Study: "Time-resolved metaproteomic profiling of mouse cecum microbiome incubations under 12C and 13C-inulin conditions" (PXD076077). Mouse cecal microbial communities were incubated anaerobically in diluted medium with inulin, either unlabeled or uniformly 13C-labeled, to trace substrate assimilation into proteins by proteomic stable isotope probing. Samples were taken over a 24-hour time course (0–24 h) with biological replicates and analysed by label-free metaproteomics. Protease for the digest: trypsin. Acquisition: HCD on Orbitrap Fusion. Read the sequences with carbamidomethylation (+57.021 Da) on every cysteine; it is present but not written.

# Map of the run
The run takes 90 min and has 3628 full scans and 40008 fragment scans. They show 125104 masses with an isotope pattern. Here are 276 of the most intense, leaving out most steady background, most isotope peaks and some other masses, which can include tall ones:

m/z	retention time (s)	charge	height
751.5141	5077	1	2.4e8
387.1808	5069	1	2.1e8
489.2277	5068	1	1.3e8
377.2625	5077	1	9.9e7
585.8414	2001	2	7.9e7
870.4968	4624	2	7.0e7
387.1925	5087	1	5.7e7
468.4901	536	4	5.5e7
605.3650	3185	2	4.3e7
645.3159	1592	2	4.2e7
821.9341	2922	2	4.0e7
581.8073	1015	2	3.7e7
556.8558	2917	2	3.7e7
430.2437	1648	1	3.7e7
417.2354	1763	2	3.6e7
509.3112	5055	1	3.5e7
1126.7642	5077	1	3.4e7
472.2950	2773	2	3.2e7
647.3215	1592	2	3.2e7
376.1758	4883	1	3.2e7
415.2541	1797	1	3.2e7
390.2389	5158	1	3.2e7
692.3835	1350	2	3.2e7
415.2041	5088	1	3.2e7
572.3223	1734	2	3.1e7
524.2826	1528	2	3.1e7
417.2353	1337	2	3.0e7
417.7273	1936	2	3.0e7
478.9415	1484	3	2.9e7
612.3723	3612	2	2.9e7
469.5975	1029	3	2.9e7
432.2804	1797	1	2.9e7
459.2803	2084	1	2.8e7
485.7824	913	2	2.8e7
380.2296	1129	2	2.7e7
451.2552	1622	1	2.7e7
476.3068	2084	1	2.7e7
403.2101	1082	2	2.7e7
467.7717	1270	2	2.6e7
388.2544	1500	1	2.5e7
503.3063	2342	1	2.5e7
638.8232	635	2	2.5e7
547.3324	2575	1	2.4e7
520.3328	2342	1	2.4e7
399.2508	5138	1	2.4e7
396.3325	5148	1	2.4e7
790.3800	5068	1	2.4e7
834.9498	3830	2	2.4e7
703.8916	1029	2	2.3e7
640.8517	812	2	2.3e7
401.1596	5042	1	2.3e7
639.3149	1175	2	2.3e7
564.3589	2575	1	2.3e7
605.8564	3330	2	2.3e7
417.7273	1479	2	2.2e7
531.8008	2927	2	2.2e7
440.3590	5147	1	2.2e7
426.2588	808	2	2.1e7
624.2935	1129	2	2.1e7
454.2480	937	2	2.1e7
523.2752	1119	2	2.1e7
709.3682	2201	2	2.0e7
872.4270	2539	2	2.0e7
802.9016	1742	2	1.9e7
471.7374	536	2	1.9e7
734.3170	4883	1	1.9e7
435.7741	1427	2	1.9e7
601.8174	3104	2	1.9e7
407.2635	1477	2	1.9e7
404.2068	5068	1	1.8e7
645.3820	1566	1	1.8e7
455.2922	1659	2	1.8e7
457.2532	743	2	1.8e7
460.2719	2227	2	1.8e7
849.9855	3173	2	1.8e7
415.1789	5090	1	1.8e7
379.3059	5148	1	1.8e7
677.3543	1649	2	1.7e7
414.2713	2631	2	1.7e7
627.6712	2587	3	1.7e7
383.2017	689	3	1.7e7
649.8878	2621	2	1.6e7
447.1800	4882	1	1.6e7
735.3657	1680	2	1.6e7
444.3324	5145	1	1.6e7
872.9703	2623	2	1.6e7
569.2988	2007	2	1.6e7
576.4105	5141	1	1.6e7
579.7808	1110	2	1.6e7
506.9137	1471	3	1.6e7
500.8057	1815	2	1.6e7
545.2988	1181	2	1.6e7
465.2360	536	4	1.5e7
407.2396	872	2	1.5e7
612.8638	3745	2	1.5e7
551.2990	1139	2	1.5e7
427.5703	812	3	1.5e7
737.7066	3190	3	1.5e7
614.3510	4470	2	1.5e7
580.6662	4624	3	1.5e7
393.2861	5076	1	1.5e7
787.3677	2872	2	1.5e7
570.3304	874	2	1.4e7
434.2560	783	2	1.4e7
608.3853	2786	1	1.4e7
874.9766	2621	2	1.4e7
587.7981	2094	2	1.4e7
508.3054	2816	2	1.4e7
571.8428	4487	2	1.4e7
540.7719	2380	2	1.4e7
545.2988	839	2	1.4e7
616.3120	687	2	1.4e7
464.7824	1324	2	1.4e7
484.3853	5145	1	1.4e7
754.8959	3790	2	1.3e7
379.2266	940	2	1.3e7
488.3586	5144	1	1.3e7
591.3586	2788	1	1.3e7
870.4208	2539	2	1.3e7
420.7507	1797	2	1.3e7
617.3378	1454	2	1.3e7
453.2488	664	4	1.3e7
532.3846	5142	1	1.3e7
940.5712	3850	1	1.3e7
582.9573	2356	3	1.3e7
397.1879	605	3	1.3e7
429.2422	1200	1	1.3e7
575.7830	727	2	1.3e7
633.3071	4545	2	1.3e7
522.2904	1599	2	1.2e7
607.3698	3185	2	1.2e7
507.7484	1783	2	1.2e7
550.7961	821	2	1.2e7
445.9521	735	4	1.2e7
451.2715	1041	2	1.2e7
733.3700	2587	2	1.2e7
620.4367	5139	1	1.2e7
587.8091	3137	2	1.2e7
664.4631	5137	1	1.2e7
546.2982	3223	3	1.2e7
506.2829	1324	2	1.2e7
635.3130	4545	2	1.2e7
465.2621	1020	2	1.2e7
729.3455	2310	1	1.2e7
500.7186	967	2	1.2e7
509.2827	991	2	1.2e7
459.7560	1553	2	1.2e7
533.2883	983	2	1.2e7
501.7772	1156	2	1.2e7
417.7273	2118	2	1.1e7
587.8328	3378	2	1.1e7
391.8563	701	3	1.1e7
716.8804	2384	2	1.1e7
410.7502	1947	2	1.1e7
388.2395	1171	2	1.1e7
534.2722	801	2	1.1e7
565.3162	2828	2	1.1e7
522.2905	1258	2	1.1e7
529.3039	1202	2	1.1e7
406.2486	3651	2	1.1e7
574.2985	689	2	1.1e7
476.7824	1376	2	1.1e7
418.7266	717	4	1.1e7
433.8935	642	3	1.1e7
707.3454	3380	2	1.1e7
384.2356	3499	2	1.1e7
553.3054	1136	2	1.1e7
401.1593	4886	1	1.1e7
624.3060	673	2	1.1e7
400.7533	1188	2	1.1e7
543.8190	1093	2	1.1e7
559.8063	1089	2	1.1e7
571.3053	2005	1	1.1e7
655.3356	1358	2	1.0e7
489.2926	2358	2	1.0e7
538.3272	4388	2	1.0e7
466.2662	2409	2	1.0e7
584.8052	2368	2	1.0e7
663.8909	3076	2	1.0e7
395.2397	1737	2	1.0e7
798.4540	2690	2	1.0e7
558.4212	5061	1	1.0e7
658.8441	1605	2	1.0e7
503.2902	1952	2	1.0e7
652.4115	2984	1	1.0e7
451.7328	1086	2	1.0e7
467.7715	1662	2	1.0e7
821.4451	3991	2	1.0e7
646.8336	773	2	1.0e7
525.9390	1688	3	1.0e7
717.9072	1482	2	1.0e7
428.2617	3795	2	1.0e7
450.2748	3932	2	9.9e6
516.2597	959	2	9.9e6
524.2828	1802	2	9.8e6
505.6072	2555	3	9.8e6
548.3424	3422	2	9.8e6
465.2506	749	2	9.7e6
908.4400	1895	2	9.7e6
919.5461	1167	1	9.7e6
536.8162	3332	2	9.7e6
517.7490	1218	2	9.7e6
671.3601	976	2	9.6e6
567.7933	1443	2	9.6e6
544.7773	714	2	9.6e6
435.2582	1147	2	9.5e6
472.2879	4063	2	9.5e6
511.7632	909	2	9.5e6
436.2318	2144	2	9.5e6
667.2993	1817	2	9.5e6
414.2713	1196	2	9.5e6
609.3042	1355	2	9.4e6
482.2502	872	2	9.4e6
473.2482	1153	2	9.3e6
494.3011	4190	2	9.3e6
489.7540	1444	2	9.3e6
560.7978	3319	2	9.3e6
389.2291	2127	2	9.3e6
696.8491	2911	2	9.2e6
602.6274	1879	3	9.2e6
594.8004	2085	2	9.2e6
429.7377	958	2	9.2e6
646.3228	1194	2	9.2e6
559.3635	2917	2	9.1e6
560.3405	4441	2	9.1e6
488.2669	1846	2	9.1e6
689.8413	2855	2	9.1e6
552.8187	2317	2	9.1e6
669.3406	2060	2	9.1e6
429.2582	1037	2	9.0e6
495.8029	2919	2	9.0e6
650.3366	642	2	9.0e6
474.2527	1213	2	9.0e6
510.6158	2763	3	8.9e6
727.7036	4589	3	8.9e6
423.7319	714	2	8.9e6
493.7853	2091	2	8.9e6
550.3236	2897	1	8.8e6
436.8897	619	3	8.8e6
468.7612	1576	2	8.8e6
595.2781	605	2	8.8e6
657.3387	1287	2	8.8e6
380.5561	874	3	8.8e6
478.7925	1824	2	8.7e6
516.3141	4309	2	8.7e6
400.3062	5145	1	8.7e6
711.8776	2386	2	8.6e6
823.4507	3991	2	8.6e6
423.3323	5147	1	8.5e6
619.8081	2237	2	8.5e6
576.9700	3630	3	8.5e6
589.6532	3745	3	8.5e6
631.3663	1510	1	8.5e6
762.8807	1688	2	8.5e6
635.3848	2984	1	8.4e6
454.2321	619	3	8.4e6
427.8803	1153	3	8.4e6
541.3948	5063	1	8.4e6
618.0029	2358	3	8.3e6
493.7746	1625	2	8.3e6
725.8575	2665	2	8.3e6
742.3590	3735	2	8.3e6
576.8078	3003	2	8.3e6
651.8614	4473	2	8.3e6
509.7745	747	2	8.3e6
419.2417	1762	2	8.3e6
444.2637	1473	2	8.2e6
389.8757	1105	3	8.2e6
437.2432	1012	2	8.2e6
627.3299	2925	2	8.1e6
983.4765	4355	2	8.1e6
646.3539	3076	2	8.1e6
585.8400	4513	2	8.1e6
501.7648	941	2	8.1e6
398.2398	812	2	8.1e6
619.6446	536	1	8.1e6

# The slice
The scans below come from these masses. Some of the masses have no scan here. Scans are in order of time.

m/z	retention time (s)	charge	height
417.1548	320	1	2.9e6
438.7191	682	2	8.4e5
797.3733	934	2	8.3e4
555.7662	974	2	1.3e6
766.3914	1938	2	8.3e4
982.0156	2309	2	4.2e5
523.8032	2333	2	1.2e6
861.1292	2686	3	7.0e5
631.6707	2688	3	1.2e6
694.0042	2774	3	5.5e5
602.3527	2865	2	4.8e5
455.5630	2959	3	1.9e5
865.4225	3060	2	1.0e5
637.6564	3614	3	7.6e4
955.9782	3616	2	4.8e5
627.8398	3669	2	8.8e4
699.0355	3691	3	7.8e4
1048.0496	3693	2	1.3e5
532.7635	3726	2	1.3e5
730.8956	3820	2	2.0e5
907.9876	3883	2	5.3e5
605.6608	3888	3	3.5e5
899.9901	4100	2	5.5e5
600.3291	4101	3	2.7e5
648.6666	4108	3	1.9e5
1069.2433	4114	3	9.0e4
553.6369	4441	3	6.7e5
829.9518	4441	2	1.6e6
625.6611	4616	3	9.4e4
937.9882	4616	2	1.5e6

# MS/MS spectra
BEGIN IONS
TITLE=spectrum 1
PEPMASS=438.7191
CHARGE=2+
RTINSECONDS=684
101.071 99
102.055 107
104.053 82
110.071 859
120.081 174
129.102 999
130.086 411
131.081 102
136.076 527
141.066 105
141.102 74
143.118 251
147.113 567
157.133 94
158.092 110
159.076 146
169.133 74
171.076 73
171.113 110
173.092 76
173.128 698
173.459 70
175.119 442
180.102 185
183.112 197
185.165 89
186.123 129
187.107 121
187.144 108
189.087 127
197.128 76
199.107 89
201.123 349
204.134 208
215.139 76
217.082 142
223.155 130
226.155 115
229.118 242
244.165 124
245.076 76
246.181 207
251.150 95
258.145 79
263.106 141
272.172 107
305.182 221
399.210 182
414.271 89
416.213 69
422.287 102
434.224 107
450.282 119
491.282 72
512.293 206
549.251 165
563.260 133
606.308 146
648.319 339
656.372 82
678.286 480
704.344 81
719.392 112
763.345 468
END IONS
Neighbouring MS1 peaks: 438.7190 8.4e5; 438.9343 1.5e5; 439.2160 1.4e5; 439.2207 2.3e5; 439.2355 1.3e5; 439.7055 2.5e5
Peak assignments:
- 102.055: imm(E)
- 129.102: y1-H2O
- 130.086: y1-NH3
- 147.113: y1
- 186.123: y2-H2O
- 187.107: y2-NH3
- 201.123: a2
- 204.134: y2
- 229.118: b2
- 305.182: y3
- 416.213: y4-H2O
- 434.224: y4
- 549.251: y5
- 648.319: y6
- 763.345: y7
Assignment: IDVDETGK (confidence 99%)

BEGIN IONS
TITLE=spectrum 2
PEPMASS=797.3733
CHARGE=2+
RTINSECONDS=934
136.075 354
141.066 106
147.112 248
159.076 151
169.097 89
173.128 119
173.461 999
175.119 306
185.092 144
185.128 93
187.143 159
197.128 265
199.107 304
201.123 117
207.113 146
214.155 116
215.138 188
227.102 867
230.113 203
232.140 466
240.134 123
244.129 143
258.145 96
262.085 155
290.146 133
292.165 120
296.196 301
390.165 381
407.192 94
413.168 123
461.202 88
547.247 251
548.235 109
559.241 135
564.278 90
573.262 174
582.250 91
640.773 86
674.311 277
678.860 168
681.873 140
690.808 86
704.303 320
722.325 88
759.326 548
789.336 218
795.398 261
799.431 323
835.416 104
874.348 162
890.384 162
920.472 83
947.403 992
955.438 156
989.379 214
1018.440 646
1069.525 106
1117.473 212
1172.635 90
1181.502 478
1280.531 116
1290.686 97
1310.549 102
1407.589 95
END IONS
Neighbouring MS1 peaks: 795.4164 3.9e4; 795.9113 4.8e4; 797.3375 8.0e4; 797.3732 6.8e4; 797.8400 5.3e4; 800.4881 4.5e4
Peak assignments:
- 136.075: imm(Y)
- 175.119: y1
- 187.143: a2
- 197.128: b2-H2O
- 215.138: b2
- 232.140: y2
- 296.196: b3-H2O
- 407.192: int YKD
- 413.168: int PDAE
- 547.247: y5
- 559.241: y10++
- 640.773: y11++
- 759.326: y7
- 835.416: b7
- 874.348: y8
- 989.379: y9
- 1117.473: y10
- 1280.531: y11
Assignment: ITVYKDDPDAEN(+0.98)GR (confidence 98%)

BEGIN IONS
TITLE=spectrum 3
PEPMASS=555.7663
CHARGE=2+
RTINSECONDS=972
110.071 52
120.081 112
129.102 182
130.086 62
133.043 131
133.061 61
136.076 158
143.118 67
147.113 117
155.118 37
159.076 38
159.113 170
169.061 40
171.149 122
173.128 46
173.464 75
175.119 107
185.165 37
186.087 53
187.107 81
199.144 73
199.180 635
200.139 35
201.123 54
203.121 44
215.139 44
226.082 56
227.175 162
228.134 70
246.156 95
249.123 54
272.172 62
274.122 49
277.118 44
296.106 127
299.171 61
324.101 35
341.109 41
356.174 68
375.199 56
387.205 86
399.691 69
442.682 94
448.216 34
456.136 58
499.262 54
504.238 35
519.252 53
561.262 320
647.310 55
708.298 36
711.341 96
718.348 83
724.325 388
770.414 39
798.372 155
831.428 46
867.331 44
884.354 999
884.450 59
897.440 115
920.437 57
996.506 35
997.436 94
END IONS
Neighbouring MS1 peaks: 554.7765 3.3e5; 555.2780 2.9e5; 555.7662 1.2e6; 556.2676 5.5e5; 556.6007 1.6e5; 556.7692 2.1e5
Peak assignments:
- 133.043: imm(C(cam))
- 136.076: imm(Y)
- 175.119: y1
- 199.180: a2
- 227.175: b2
- 246.156: y2
- 274.122: int IC
- 296.106: int CY-CO
- 324.101: int CY
- 375.199: y3
- 387.205: b3
- 442.682: y7++
- 504.238: y4
- 561.262: y5
- 724.325: y6
- 867.331: y7-NH3
- 884.354: y7
- 997.436: y8
Assignment: LICYGEEAR (confidence 99%)

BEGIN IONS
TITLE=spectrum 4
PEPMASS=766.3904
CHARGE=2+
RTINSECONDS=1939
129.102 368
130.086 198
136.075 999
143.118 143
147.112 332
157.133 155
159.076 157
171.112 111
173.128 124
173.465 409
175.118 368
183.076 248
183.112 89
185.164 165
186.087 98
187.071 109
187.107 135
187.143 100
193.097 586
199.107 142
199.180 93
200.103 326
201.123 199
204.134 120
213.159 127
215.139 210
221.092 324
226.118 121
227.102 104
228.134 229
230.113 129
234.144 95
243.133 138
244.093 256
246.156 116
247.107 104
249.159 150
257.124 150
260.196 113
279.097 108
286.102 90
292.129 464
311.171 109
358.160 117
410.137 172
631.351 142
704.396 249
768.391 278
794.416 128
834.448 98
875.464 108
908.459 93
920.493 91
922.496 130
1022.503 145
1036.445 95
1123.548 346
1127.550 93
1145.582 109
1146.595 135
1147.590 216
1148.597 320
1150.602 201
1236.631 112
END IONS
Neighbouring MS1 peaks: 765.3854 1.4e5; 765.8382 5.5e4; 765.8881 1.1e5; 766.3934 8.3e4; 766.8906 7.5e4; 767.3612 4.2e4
Peak assignments: none made
Assignment: unidentified

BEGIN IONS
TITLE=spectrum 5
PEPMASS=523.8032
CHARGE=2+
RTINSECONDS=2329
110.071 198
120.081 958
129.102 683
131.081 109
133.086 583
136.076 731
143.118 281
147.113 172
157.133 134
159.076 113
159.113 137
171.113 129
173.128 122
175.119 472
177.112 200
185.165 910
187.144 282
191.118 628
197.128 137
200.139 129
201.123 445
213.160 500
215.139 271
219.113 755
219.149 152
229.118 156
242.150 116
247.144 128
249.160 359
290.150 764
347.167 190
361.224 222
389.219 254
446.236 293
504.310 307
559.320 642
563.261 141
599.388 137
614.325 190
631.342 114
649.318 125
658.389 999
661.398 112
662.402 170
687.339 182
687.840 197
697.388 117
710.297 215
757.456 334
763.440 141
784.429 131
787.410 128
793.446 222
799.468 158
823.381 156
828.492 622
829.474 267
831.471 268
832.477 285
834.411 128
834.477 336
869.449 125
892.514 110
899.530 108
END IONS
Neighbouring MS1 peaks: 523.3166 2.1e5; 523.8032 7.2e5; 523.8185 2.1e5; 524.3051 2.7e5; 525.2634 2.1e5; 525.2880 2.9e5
Peak assignments:
- 120.081: imm(F)
- 175.119: y1
- 191.118: a2
- 219.113: b2
- 242.150: int AAV
- 290.150: b3
- 347.167: y3
- 361.224: a4
- 389.219: b4
- 446.236: y4
- 559.320: y5
- 658.389: y6
- 757.456: b8
- 828.492: y8
- 899.530: y9
Assignment: FAAVVIVGDR (confidence 99%)

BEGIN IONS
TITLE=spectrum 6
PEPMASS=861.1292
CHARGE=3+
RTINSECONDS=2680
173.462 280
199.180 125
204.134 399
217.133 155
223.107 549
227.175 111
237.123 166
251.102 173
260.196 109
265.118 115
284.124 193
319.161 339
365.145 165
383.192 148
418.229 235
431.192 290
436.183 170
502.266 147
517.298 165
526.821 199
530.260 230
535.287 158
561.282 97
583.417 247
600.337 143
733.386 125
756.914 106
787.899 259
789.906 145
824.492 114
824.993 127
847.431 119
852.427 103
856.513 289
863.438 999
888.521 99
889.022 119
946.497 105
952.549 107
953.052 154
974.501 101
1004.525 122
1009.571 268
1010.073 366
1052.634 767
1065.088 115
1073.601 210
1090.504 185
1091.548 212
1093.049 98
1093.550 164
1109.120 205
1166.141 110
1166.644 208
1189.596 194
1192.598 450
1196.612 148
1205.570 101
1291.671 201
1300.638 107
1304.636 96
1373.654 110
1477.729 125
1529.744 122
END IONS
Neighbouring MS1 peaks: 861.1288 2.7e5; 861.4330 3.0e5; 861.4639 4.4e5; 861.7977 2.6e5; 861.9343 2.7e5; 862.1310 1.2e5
Peak assignments:
- 199.180: int LL-CO
- 223.107: a2
- 227.175: int LL
- 251.102: b2
- 260.196: y2
- 284.124: int GEP
- 365.145: b3
- 436.183: b4
- 526.821: y10++
- 583.417: y5
- 824.492: y15++
- 824.993: y15++ isotope
- 856.513: y8
- 863.438: b15++
- 888.521: y16++
- 889.022: y16++ isotope
- 952.549: y17++
- 953.052: y17++ isotope
- 1009.571: y18++
- 1010.073: y18++ isotope
- 1052.634: y10
- 1065.088: y19-NH3++
- 1073.601: y19++
- 1090.504: b9
- 1109.120: y20++
- 1166.141: y21++
- 1166.644: y21++ isotope
- 1300.638: b11
- 1529.744: b13
Assignment: SYNAQNQQRPLTQPVSGEPLLLK (confidence 99%)
Likely also present: FPGEVTSTDTGIVVDGK [z=2] - y2 204.134, y3 319.161, y4 418.229, b4 431.192, y5 517.298, b5 530.260, y10 1004.525, y12 1192.598, b12 1205.570, y13 1291.671, b13 1304.636, y15 1477.729

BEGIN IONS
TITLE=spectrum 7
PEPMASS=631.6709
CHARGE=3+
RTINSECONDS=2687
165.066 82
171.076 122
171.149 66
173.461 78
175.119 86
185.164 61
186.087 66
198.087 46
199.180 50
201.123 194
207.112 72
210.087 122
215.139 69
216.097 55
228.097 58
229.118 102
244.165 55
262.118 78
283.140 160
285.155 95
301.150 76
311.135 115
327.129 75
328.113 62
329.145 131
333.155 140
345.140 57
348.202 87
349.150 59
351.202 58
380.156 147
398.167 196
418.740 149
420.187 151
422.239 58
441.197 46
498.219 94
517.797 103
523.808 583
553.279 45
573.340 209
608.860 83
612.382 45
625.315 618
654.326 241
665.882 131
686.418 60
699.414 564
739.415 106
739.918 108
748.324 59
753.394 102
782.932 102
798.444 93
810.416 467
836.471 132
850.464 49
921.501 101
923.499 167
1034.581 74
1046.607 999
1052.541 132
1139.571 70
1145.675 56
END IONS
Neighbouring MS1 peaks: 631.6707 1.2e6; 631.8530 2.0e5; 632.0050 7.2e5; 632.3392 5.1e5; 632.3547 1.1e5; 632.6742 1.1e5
Peak assignments: none made
Assignment: no peptide assigned

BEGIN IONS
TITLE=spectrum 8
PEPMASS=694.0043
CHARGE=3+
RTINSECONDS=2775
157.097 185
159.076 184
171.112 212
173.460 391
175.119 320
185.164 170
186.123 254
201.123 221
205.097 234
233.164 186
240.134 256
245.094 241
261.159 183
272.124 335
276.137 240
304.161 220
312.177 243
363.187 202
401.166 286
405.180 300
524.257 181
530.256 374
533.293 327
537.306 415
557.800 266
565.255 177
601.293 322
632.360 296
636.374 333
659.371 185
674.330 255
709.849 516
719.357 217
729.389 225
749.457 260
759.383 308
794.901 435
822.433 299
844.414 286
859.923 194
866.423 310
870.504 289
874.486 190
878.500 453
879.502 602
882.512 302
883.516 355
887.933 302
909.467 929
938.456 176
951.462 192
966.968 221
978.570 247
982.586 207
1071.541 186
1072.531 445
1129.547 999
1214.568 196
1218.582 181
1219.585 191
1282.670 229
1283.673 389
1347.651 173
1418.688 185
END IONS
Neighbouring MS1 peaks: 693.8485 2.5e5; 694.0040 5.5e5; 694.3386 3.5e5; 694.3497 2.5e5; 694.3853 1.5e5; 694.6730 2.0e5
Peak assignments: none made
Assignment: no reliable match

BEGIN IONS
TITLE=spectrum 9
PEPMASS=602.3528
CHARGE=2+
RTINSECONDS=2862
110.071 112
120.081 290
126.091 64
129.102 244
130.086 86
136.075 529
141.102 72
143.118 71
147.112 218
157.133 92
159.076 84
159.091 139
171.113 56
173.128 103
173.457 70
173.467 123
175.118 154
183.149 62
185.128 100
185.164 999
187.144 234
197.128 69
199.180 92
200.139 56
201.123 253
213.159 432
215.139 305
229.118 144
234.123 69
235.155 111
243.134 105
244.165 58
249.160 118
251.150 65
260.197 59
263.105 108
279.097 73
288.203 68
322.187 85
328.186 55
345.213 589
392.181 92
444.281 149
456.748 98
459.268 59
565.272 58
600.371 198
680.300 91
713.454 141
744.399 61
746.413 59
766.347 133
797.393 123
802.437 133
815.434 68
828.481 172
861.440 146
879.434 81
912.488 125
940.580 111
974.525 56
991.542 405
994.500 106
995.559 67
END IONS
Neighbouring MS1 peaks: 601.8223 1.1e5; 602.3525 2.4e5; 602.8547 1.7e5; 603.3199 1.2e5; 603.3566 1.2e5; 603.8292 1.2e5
Peak assignments:
- 129.102: y1-H2O
- 130.086: y1-NH3
- 136.075: imm(Y)
- 143.118: int LG-CO
- 147.112: y1
- 171.113: int LG
- 185.164: a2
- 197.128: int VP
- 201.123: int DL-CO
- 213.159: b2
- 229.118: int DL
- 279.097: int YD
- 328.186: y3-NH3
- 345.213: y3
- 392.181: int LYD
- 444.281: y4
- 600.371: y6
- 713.454: y7
- 828.481: y8
- 974.525: y9-NH3
- 991.542: y9
Assignment: VLYDLGVVPTK (confidence 99%)

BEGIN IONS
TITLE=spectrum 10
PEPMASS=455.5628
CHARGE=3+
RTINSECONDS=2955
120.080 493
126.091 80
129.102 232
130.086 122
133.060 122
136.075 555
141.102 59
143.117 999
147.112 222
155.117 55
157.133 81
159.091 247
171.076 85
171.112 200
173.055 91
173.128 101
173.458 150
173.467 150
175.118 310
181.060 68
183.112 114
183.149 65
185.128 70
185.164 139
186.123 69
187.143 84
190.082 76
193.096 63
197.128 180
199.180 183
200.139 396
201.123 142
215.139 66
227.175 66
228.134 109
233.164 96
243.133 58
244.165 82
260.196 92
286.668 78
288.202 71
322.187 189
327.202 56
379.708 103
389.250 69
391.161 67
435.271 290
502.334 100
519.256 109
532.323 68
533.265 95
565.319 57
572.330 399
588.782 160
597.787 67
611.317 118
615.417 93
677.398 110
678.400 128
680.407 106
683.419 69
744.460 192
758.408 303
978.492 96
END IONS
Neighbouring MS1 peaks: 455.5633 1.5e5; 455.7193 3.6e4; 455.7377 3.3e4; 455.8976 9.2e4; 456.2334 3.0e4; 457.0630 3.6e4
Peak assignments:
- 120.080: imm(F)
- 136.075: imm(Y)
- 143.117: a2
- 159.091: imm(W)
- 171.112: b2
- 175.118: y1
- 286.668: y4++
- 322.187: y2
- 379.708: y5++
- 435.271: y3
- 533.265: y8++
- 572.330: y4
- 588.782: y9-H2O++
- 597.787: y9++
- 758.408: y5
- 978.492: y7
Assignment: AVESGYWHLFR (confidence 99%)

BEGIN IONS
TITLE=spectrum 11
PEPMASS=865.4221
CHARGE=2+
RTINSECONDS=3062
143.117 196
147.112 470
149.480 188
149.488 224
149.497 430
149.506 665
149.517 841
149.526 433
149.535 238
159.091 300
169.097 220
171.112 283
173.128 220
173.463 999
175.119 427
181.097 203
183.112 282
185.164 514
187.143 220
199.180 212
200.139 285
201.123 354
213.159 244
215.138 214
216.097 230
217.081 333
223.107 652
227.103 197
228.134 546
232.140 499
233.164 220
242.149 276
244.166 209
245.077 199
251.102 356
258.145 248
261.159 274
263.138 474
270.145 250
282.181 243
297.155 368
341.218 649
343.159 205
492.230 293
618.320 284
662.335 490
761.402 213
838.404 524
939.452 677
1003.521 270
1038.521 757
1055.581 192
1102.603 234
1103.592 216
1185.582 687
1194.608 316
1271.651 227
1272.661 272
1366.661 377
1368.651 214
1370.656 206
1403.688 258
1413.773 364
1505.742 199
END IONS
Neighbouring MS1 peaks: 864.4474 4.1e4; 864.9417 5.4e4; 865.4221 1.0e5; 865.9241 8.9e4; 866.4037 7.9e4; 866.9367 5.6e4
Peak assignments:
- 175.119: y1
- 223.107: a2
- 232.140: y2
- 251.102: b2
- 258.145: int VTG
- 343.159: int LGDG
- 618.320: y6
- 838.404: y8
- 939.452: y9
- 1038.521: y10
- 1194.608: y12
- 1366.661: y14
Assignment: SYLGDGVVTGYGTIDGR (confidence 99%)

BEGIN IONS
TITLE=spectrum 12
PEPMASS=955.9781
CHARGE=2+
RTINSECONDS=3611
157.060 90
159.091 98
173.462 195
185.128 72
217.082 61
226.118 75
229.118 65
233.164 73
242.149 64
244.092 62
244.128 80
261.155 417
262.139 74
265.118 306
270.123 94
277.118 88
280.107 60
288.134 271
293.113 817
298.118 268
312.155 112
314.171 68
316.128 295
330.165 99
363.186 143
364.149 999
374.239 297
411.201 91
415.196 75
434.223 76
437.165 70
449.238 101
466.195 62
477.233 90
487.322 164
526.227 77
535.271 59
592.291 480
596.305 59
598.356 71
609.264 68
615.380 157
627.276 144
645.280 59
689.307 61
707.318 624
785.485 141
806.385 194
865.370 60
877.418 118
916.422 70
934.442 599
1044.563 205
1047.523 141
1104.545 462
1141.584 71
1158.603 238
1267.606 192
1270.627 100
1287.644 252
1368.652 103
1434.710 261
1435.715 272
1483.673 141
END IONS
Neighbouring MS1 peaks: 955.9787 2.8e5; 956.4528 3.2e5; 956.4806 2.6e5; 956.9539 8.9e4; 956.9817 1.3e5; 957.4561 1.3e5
Peak assignments:
- 185.128: int AL
- 242.149: int IQ
- 244.092: int EN
- 244.128: y2-NH3
- 261.155: y2
- 265.118: a2
- 277.118: int FE
- 293.113: b2
- 314.171: int EAL
- 364.149: b3
- 374.239: y3
- 449.238: a4
- 477.233: b4
- 487.322: y4
- 598.356: y5-NH3
- 615.380: y5
- 785.485: y7
- 1044.563: y10
- 1141.584: y11-NH3
- 1158.603: y11
- 1270.627: y12-NH3
- 1287.644: y12
- 1434.710: y13
- 1435.715: y13 isotope
Assignment: YEALFENSGDGIQIINK (confidence 99%)

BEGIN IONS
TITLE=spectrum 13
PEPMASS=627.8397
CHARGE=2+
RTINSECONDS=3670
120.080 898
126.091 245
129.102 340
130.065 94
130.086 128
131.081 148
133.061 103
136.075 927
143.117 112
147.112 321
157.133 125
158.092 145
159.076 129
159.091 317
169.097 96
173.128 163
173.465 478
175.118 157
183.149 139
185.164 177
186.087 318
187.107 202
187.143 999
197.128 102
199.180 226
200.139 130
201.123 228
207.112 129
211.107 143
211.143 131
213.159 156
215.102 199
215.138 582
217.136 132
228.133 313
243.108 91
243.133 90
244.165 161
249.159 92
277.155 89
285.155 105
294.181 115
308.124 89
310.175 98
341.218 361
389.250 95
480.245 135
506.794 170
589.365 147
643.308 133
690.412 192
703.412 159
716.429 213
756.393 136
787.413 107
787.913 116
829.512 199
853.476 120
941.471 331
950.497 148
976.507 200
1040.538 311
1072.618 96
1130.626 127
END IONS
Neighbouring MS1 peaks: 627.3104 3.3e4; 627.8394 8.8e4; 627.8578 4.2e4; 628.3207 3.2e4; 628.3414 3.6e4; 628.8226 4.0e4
Peak assignments:
- 120.080: imm(F)
- 129.102: y1-H2O
- 130.086: y1-NH3
- 136.075: imm(Y)
- 147.112: y1
- 187.143: a2
- 197.128: b2-H2O
- 215.138: b2
- 277.155: y2-NH3
- 285.155: int VGQ
- 294.181: y2
- 480.245: y4
- 643.308: y5
- 756.393: y6
- 941.471: y8
- 1040.538: y9
Assignment: TLVGQLYGEFK (confidence 99%)
Likely also present: EHGLEFDQAYTSLLTR [z=3] - y1 175.118, y3 389.250, y5 589.365, y6 690.412, y7 853.476

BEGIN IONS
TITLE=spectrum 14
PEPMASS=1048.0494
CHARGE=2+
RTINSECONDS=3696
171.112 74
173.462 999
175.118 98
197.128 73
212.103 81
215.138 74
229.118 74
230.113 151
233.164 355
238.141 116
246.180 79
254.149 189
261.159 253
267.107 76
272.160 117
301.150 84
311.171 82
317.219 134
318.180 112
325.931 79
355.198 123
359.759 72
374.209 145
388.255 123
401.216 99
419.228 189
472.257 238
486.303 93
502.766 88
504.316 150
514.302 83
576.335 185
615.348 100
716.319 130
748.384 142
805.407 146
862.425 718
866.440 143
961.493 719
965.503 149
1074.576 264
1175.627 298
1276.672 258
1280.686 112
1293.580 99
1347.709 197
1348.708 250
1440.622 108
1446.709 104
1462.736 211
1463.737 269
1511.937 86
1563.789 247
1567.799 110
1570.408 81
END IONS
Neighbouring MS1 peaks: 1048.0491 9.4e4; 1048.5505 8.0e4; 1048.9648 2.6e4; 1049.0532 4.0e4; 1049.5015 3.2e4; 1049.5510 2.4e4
Peak assignments:
- 171.112: int LG
- 197.128: int TL-H2O
- 215.138: int TL
- 233.164: a2
- 246.180: y2
- 254.149: int LGT-H2O
- 261.159: b2
- 272.160: int LGT
- 317.219: y3
- 318.180: b3
- 388.255: y4
- 401.216: b4-H2O
- 419.228: b4
- 514.302: b5-H2O
- 576.335: y6
- 615.348: b6-H2O
- 748.384: b7
- 805.407: y9
- 862.425: y10
- 961.493: y11
- 965.503: y21-H2O++
- 1074.576: y12
- 1175.627: y13
- 1276.672: y14
- 1347.709: b14
- 1348.708: b14 isotope
- 1462.736: y16
- 1463.737: y16 isotope
- 1563.789: y17
Assignment: FLGTLTDATTIVGGGDSTAAVK (confidence 99%)

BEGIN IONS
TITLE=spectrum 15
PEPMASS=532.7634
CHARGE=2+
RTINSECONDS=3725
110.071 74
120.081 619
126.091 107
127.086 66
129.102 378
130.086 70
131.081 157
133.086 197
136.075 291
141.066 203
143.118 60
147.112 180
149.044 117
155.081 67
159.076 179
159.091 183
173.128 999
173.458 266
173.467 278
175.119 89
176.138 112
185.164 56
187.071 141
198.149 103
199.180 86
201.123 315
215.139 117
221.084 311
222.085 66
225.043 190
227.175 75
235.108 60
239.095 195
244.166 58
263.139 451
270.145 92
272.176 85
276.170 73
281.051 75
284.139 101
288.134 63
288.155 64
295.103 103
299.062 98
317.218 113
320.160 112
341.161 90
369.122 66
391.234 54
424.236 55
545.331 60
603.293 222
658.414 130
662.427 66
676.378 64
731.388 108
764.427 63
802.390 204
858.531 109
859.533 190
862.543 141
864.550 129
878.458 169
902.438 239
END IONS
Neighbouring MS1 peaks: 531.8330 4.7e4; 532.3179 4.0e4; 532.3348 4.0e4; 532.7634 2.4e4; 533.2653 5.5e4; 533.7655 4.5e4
Peak assignments:
- 120.081: imm(F)
- 159.076: a2
- 159.091: imm(W)
- 187.071: b2
- 263.139: y2
- 320.160: y3
- 341.161: int PWG
- 603.293: y5
- 731.388: y6
- 802.390: b7
- 878.458: y7
Assignment: ADFKPWGPF (confidence 99%)

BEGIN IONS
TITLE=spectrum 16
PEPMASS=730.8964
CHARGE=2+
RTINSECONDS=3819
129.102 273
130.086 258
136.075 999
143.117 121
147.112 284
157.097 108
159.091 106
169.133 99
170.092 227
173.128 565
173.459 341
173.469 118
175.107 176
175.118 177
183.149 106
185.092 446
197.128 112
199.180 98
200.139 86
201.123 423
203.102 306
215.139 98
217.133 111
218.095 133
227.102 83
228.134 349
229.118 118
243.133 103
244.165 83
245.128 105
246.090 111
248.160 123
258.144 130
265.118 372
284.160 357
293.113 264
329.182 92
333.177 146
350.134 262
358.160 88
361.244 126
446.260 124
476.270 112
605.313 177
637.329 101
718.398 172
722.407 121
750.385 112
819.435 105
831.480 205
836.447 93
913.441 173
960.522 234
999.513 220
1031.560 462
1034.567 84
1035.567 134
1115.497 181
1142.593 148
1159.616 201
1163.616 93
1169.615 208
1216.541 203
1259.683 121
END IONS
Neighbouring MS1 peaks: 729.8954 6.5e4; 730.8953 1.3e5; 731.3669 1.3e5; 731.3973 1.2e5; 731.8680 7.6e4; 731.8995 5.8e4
Peak assignments:
- 129.102: y1-H2O
- 130.086: y1-NH3
- 147.112: y1
- 175.107: a2
- 185.092: b2-H2O
- 203.102: b2
- 248.160: y2
- 284.160: b3-H2O
- 329.182: int TVQ
- 358.160: int LED
- 361.244: y3
- 476.270: y4
- 605.313: y5
- 718.398: y6
- 831.480: y7
- 960.522: y8
- 1031.560: y9
- 1142.593: y10-NH3
- 1159.616: y10
Assignment: TTVQAELLEDITK (confidence 99%)

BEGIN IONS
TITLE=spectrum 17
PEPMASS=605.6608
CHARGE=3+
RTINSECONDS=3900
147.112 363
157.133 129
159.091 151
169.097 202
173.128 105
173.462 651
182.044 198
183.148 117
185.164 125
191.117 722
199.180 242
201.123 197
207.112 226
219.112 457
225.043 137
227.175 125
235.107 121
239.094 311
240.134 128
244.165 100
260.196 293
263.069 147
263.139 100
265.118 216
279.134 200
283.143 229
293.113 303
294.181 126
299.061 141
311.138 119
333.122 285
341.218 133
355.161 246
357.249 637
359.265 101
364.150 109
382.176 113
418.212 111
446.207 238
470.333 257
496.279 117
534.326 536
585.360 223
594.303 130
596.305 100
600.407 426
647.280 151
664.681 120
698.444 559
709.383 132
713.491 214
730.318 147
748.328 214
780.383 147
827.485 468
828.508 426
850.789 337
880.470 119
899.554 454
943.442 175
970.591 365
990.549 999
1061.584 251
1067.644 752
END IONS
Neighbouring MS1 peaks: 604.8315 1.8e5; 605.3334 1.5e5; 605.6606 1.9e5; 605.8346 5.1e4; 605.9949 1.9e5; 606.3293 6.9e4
Peak assignments:
- 147.112: y1
- 240.134: int PAA
- 260.196: y2
- 333.122: b4
- 341.218: int GAIV
- 355.161: int PAAD
- 357.249: y7++
- 359.265: y3
- 418.212: a5
- 446.207: b5
- 534.326: y11++
- 600.407: y6
- 647.280: b7
- 713.491: y7
- 730.318: b8-H2O
- 748.328: b8
- 899.554: y9
- 970.591: y10
- 1067.644: y11
Assignment: M(+15.99)GGALSNTPAADLGAIVIK (confidence 99%)

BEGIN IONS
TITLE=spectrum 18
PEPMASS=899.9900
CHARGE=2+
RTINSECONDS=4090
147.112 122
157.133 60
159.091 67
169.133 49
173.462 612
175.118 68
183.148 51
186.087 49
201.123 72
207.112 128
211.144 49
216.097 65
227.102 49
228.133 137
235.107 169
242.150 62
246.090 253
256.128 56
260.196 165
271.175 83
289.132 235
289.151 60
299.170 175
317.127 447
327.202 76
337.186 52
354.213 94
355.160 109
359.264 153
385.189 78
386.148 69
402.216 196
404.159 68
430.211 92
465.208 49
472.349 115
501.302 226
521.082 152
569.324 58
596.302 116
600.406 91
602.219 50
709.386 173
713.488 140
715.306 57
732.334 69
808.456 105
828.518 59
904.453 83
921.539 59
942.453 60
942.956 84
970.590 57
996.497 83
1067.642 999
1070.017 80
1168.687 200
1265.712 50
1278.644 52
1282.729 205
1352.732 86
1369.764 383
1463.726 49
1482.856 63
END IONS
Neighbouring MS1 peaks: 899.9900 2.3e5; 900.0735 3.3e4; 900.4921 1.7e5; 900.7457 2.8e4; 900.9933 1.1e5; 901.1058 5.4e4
Compared with scan 17, this peptide measures about 16.00 Da lighter. The peaks in common include that scan's y1, y2, y3, y6, y7, y10 and y11. Shifted by that mass: scan 17's b4 to 317.127, b5 to 430.211, b8 to 732.334.
Peak assignments:
- 147.112: y1
- 186.087: int GGA
- 201.123: int LS
- 216.097: int NT
- 242.150: int GAL
- 246.090: b3
- 260.196: y2
- 289.132: a4
- 299.170: int GGAL
- 317.127: b4
- 355.160: int PAAD
- 359.264: y3
- 402.216: a5
- 430.211: b5
- 472.349: y4
- 600.406: y6
- 713.488: y7
- 715.306: b8-NH3
- 732.334: b8
- 828.518: y8
- 970.590: y10
- 1067.642: y11
- 1168.687: y12
- 1265.712: y13-NH3
- 1282.729: y13
- 1352.732: y14-NH3
- 1369.764: y14
- 1482.856: y15
Assignment: MGGALSNTPAADLGAIVIK (confidence 99%)

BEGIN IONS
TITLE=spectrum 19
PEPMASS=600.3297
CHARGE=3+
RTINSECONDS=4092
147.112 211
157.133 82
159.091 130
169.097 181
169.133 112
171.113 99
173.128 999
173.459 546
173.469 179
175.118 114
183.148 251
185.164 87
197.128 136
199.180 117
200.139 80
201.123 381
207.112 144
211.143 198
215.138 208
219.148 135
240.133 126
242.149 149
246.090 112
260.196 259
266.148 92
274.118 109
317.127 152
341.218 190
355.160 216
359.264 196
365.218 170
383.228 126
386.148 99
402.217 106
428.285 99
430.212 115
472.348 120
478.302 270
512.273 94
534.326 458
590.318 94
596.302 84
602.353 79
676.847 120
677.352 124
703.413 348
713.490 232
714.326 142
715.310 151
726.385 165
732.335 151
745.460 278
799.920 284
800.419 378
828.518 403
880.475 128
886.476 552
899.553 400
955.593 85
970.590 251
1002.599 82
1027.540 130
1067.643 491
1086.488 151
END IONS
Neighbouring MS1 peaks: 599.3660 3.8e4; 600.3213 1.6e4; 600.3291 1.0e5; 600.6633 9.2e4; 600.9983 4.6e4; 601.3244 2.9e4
Same neutral mass as scan 18, at another charge and at about the same time. Recurring here: scan 18's y1, y2, y3, y4, y7, y8, y10 and y11.
Peak assignments:
- 147.112: y1
- 240.133: int PAA
- 242.149: int GAL
- 246.090: b3
- 260.196: y2
- 317.127: b4
- 341.218: int GAIV
- 355.160: int PAAD
- 359.264: y3
- 402.217: a5
- 430.212: b5
- 472.348: y4
- 534.326: y11++
- 713.490: y7
- 714.326: b8-H2O
- 715.310: b8-NH3
- 732.335: b8
- 828.518: y8
- 899.553: y9
- 970.590: y10
- 1067.643: y11
- 1086.488: b12
Assignment: MGGALSNTPAADLGAIVIK (confidence 99%)

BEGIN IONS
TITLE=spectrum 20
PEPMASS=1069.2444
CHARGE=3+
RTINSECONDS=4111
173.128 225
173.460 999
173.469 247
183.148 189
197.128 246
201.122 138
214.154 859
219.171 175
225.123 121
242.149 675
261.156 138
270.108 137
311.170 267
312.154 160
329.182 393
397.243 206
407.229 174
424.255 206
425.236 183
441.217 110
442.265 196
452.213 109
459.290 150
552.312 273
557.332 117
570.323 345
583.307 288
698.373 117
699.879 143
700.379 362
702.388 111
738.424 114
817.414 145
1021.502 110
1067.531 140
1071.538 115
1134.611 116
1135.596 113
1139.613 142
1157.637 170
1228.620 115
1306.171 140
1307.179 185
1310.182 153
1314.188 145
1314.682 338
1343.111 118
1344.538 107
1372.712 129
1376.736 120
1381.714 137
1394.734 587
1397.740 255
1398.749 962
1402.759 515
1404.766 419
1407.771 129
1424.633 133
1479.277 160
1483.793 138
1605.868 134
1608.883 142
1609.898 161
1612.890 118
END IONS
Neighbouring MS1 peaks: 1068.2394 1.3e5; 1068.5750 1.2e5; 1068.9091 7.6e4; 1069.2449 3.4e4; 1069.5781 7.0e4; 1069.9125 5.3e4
Peak assignments:
- 214.154: a2
- 225.123: b2-NH3
- 242.149: b2
- 261.156: y2
- 270.108: int PGD
- 311.170: b3-H2O
- 312.154: b3-NH3
- 329.182: b3
- 424.255: b4-H2O
- 425.236: b4-NH3
- 442.265: b4
- 552.312: b5-H2O
- 570.323: b5
- 583.307: int PGDTVI
- 738.424: y6
- 1134.611: b11-H2O
- 1135.596: b11-NH3
- 1372.712: y26-H2O++
- 1381.714: y26++
Assignment: QISLQPGDTVIFSSNPIPGNTISVNHLINK picked at isotope +2 (confidence 60%); or none of these (confidence 40%)

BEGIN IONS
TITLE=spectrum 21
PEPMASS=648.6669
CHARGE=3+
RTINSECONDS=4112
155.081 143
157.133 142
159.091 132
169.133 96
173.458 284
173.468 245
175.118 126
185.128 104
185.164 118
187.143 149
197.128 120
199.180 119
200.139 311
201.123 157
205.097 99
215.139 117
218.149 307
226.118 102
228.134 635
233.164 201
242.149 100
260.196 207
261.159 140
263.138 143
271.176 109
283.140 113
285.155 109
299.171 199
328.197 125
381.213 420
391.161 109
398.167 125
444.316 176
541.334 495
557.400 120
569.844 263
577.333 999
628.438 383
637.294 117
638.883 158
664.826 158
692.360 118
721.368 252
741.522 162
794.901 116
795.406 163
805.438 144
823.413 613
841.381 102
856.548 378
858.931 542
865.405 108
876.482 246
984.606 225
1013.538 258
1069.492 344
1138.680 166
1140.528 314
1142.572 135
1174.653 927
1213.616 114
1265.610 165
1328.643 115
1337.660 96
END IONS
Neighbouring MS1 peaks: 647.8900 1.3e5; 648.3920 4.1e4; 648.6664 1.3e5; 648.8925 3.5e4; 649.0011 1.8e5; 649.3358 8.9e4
Peak assignments:
- 157.133: int IA-CO
- 169.133: int PV-CO
- 185.128: int IA
- 197.128: int PV
- 200.139: a3
- 201.123: y2-NH3
- 205.097: int GF
- 218.149: y2
- 228.134: b3
- 233.164: int FI-CO
- 242.149: int GIA
- 261.159: int FI
- 263.138: int VY
- 271.176: a4
- 299.171: b4
- 381.213: y3
- 577.333: y5
- 664.826: y12++
- 692.360: y6
- 721.368: y13++
- 794.901: y14++
- 795.406: y14++ isotope
- 805.438: y7
- 823.413: y15++
- 858.931: y16++
- 876.482: y8
- 1013.538: y9
- 1142.572: y10
- 1213.616: y11
- 1328.643: y12
Assignment: GGIAGFIDAEHALDPVYAK (confidence 99%)
Likely also present: GVGPQDIAIAIIK [z=2] - y2 260.196, y4 444.316, y5 557.400, y6 628.438, y7 741.522, y8 856.548, y9 984.606, y11 1138.680

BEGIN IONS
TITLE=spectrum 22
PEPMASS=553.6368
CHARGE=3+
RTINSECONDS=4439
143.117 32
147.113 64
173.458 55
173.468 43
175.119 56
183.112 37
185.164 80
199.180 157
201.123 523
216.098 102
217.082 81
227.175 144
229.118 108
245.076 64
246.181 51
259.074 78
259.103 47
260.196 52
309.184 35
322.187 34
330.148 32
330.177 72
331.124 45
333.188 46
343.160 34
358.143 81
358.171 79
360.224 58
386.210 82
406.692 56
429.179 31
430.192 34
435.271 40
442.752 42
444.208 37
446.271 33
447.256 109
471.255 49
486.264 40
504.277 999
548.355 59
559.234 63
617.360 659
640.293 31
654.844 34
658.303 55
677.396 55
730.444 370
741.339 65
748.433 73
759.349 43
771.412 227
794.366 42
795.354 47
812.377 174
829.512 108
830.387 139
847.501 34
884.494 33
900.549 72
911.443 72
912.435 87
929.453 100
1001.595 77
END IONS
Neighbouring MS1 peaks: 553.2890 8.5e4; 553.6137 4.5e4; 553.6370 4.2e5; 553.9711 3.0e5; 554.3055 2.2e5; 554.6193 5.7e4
Peak assignments:
- 147.113: y1
- 199.180: int LL-CO
- 201.123: a2
- 216.098: int NT
- 217.082: int TD
- 227.175: int LL
- 229.118: b2
- 246.181: y2
- 259.103: int GSN
- 309.184: y6++
- 331.124: int NTD
- 343.160: b3
- 358.171: int GSNV
- 360.224: y3
- 430.192: int NTDV
- 444.208: b4
- 447.256: y4
- 486.264: y5-H2O
- 504.277: y5
- 559.234: b5
- 617.360: y6
- 640.293: b6-H2O
- 658.303: b6
- 730.444: y7
- 741.339: b7-H2O
- 759.349: b7
- 812.377: b8-H2O
- 829.512: y8
- 830.387: b8
- 900.549: y9
- 911.443: b9-H2O
- 912.435: b9-NH3
- 929.453: b9
- 1001.595: y10
Assignment: DLNTDVTAVLLGSNVK (confidence 99%)

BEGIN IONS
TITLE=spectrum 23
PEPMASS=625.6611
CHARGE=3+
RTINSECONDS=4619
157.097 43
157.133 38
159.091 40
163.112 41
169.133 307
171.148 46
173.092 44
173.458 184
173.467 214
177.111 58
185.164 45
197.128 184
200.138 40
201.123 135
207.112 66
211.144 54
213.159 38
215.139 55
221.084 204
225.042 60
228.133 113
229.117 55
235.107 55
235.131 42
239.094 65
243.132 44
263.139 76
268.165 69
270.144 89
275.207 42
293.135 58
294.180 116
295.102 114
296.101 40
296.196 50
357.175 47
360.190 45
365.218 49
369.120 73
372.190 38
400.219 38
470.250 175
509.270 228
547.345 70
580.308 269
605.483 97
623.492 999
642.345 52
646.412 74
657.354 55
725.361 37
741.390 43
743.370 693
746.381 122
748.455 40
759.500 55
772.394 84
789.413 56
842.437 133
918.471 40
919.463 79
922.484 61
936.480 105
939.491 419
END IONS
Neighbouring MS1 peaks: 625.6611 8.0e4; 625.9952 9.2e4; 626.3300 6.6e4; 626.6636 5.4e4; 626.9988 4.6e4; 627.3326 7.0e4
Peak assignments:
- 173.092: b2
- 268.165: b3-H2O
- 294.180: y2
- 357.175: int NLE
- 360.190: int PVY
- 365.218: y3
- 372.190: y7++
- 400.219: b4
- 470.250: y9++
- 509.270: y5
- 580.308: y6
- 642.345: b6
- 725.361: y7-H2O
- 743.370: y7
- 772.394: b7-NH3
- 789.413: b7
- 842.437: y8
- 918.471: b8-H2O
- 919.463: b8-NH3
- 936.480: b8
- 939.491: y9
Assignment: ATLNLEFFPVYAGSAFK (confidence 99%)

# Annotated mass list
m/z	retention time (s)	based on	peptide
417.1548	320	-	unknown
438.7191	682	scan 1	IDVDETGK
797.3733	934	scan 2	ITVYKDDPDAEN(+0.98)GR
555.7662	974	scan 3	LICYGEEAR
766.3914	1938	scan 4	unknown
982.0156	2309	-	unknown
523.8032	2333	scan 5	FAAVVIVGDR
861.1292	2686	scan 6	SYNAQNQQRPLTQPVSGEPLLLK
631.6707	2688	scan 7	unknown
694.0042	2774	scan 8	unknown
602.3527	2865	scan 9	VLYDLGVVPTK
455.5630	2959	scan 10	AVESGYWHLFR
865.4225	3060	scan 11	SYLGDGVVTGYGTIDGR
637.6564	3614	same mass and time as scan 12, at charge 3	YEALFENSGDGIQIINK
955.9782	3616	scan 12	YEALFENSGDGIQIINK
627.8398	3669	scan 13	TLVGQLYGEFK
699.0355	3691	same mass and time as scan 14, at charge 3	FLGTLTDATTIVGGGDSTAAVK
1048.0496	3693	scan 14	FLGTLTDATTIVGGGDSTAAVK
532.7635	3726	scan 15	ADFKPWGPF
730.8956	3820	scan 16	TTVQAELLEDITK
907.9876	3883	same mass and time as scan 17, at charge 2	M(+15.99)GGALSNTPAADLGAIVIK
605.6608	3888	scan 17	M(+15.99)GGALSNTPAADLGAIVIK
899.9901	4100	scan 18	MGGALSNTPAADLGAIVIK
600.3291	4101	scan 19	MGGALSNTPAADLGAIVIK
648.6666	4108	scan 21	GGIAGFIDAEHALDPVYAK
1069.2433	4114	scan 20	QISLQPGDTVIFSSNPIPGNTISVNHLINK picked at isotope +2 (uncertain)
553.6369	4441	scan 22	DLNTDVTAVLLGSNVK
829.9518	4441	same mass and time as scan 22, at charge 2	DLNTDVTAVLLGSNVK
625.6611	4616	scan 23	ATLNLEFFPVYAGSAFK
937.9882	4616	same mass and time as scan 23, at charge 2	ATLNLEFFPVYAGSAFK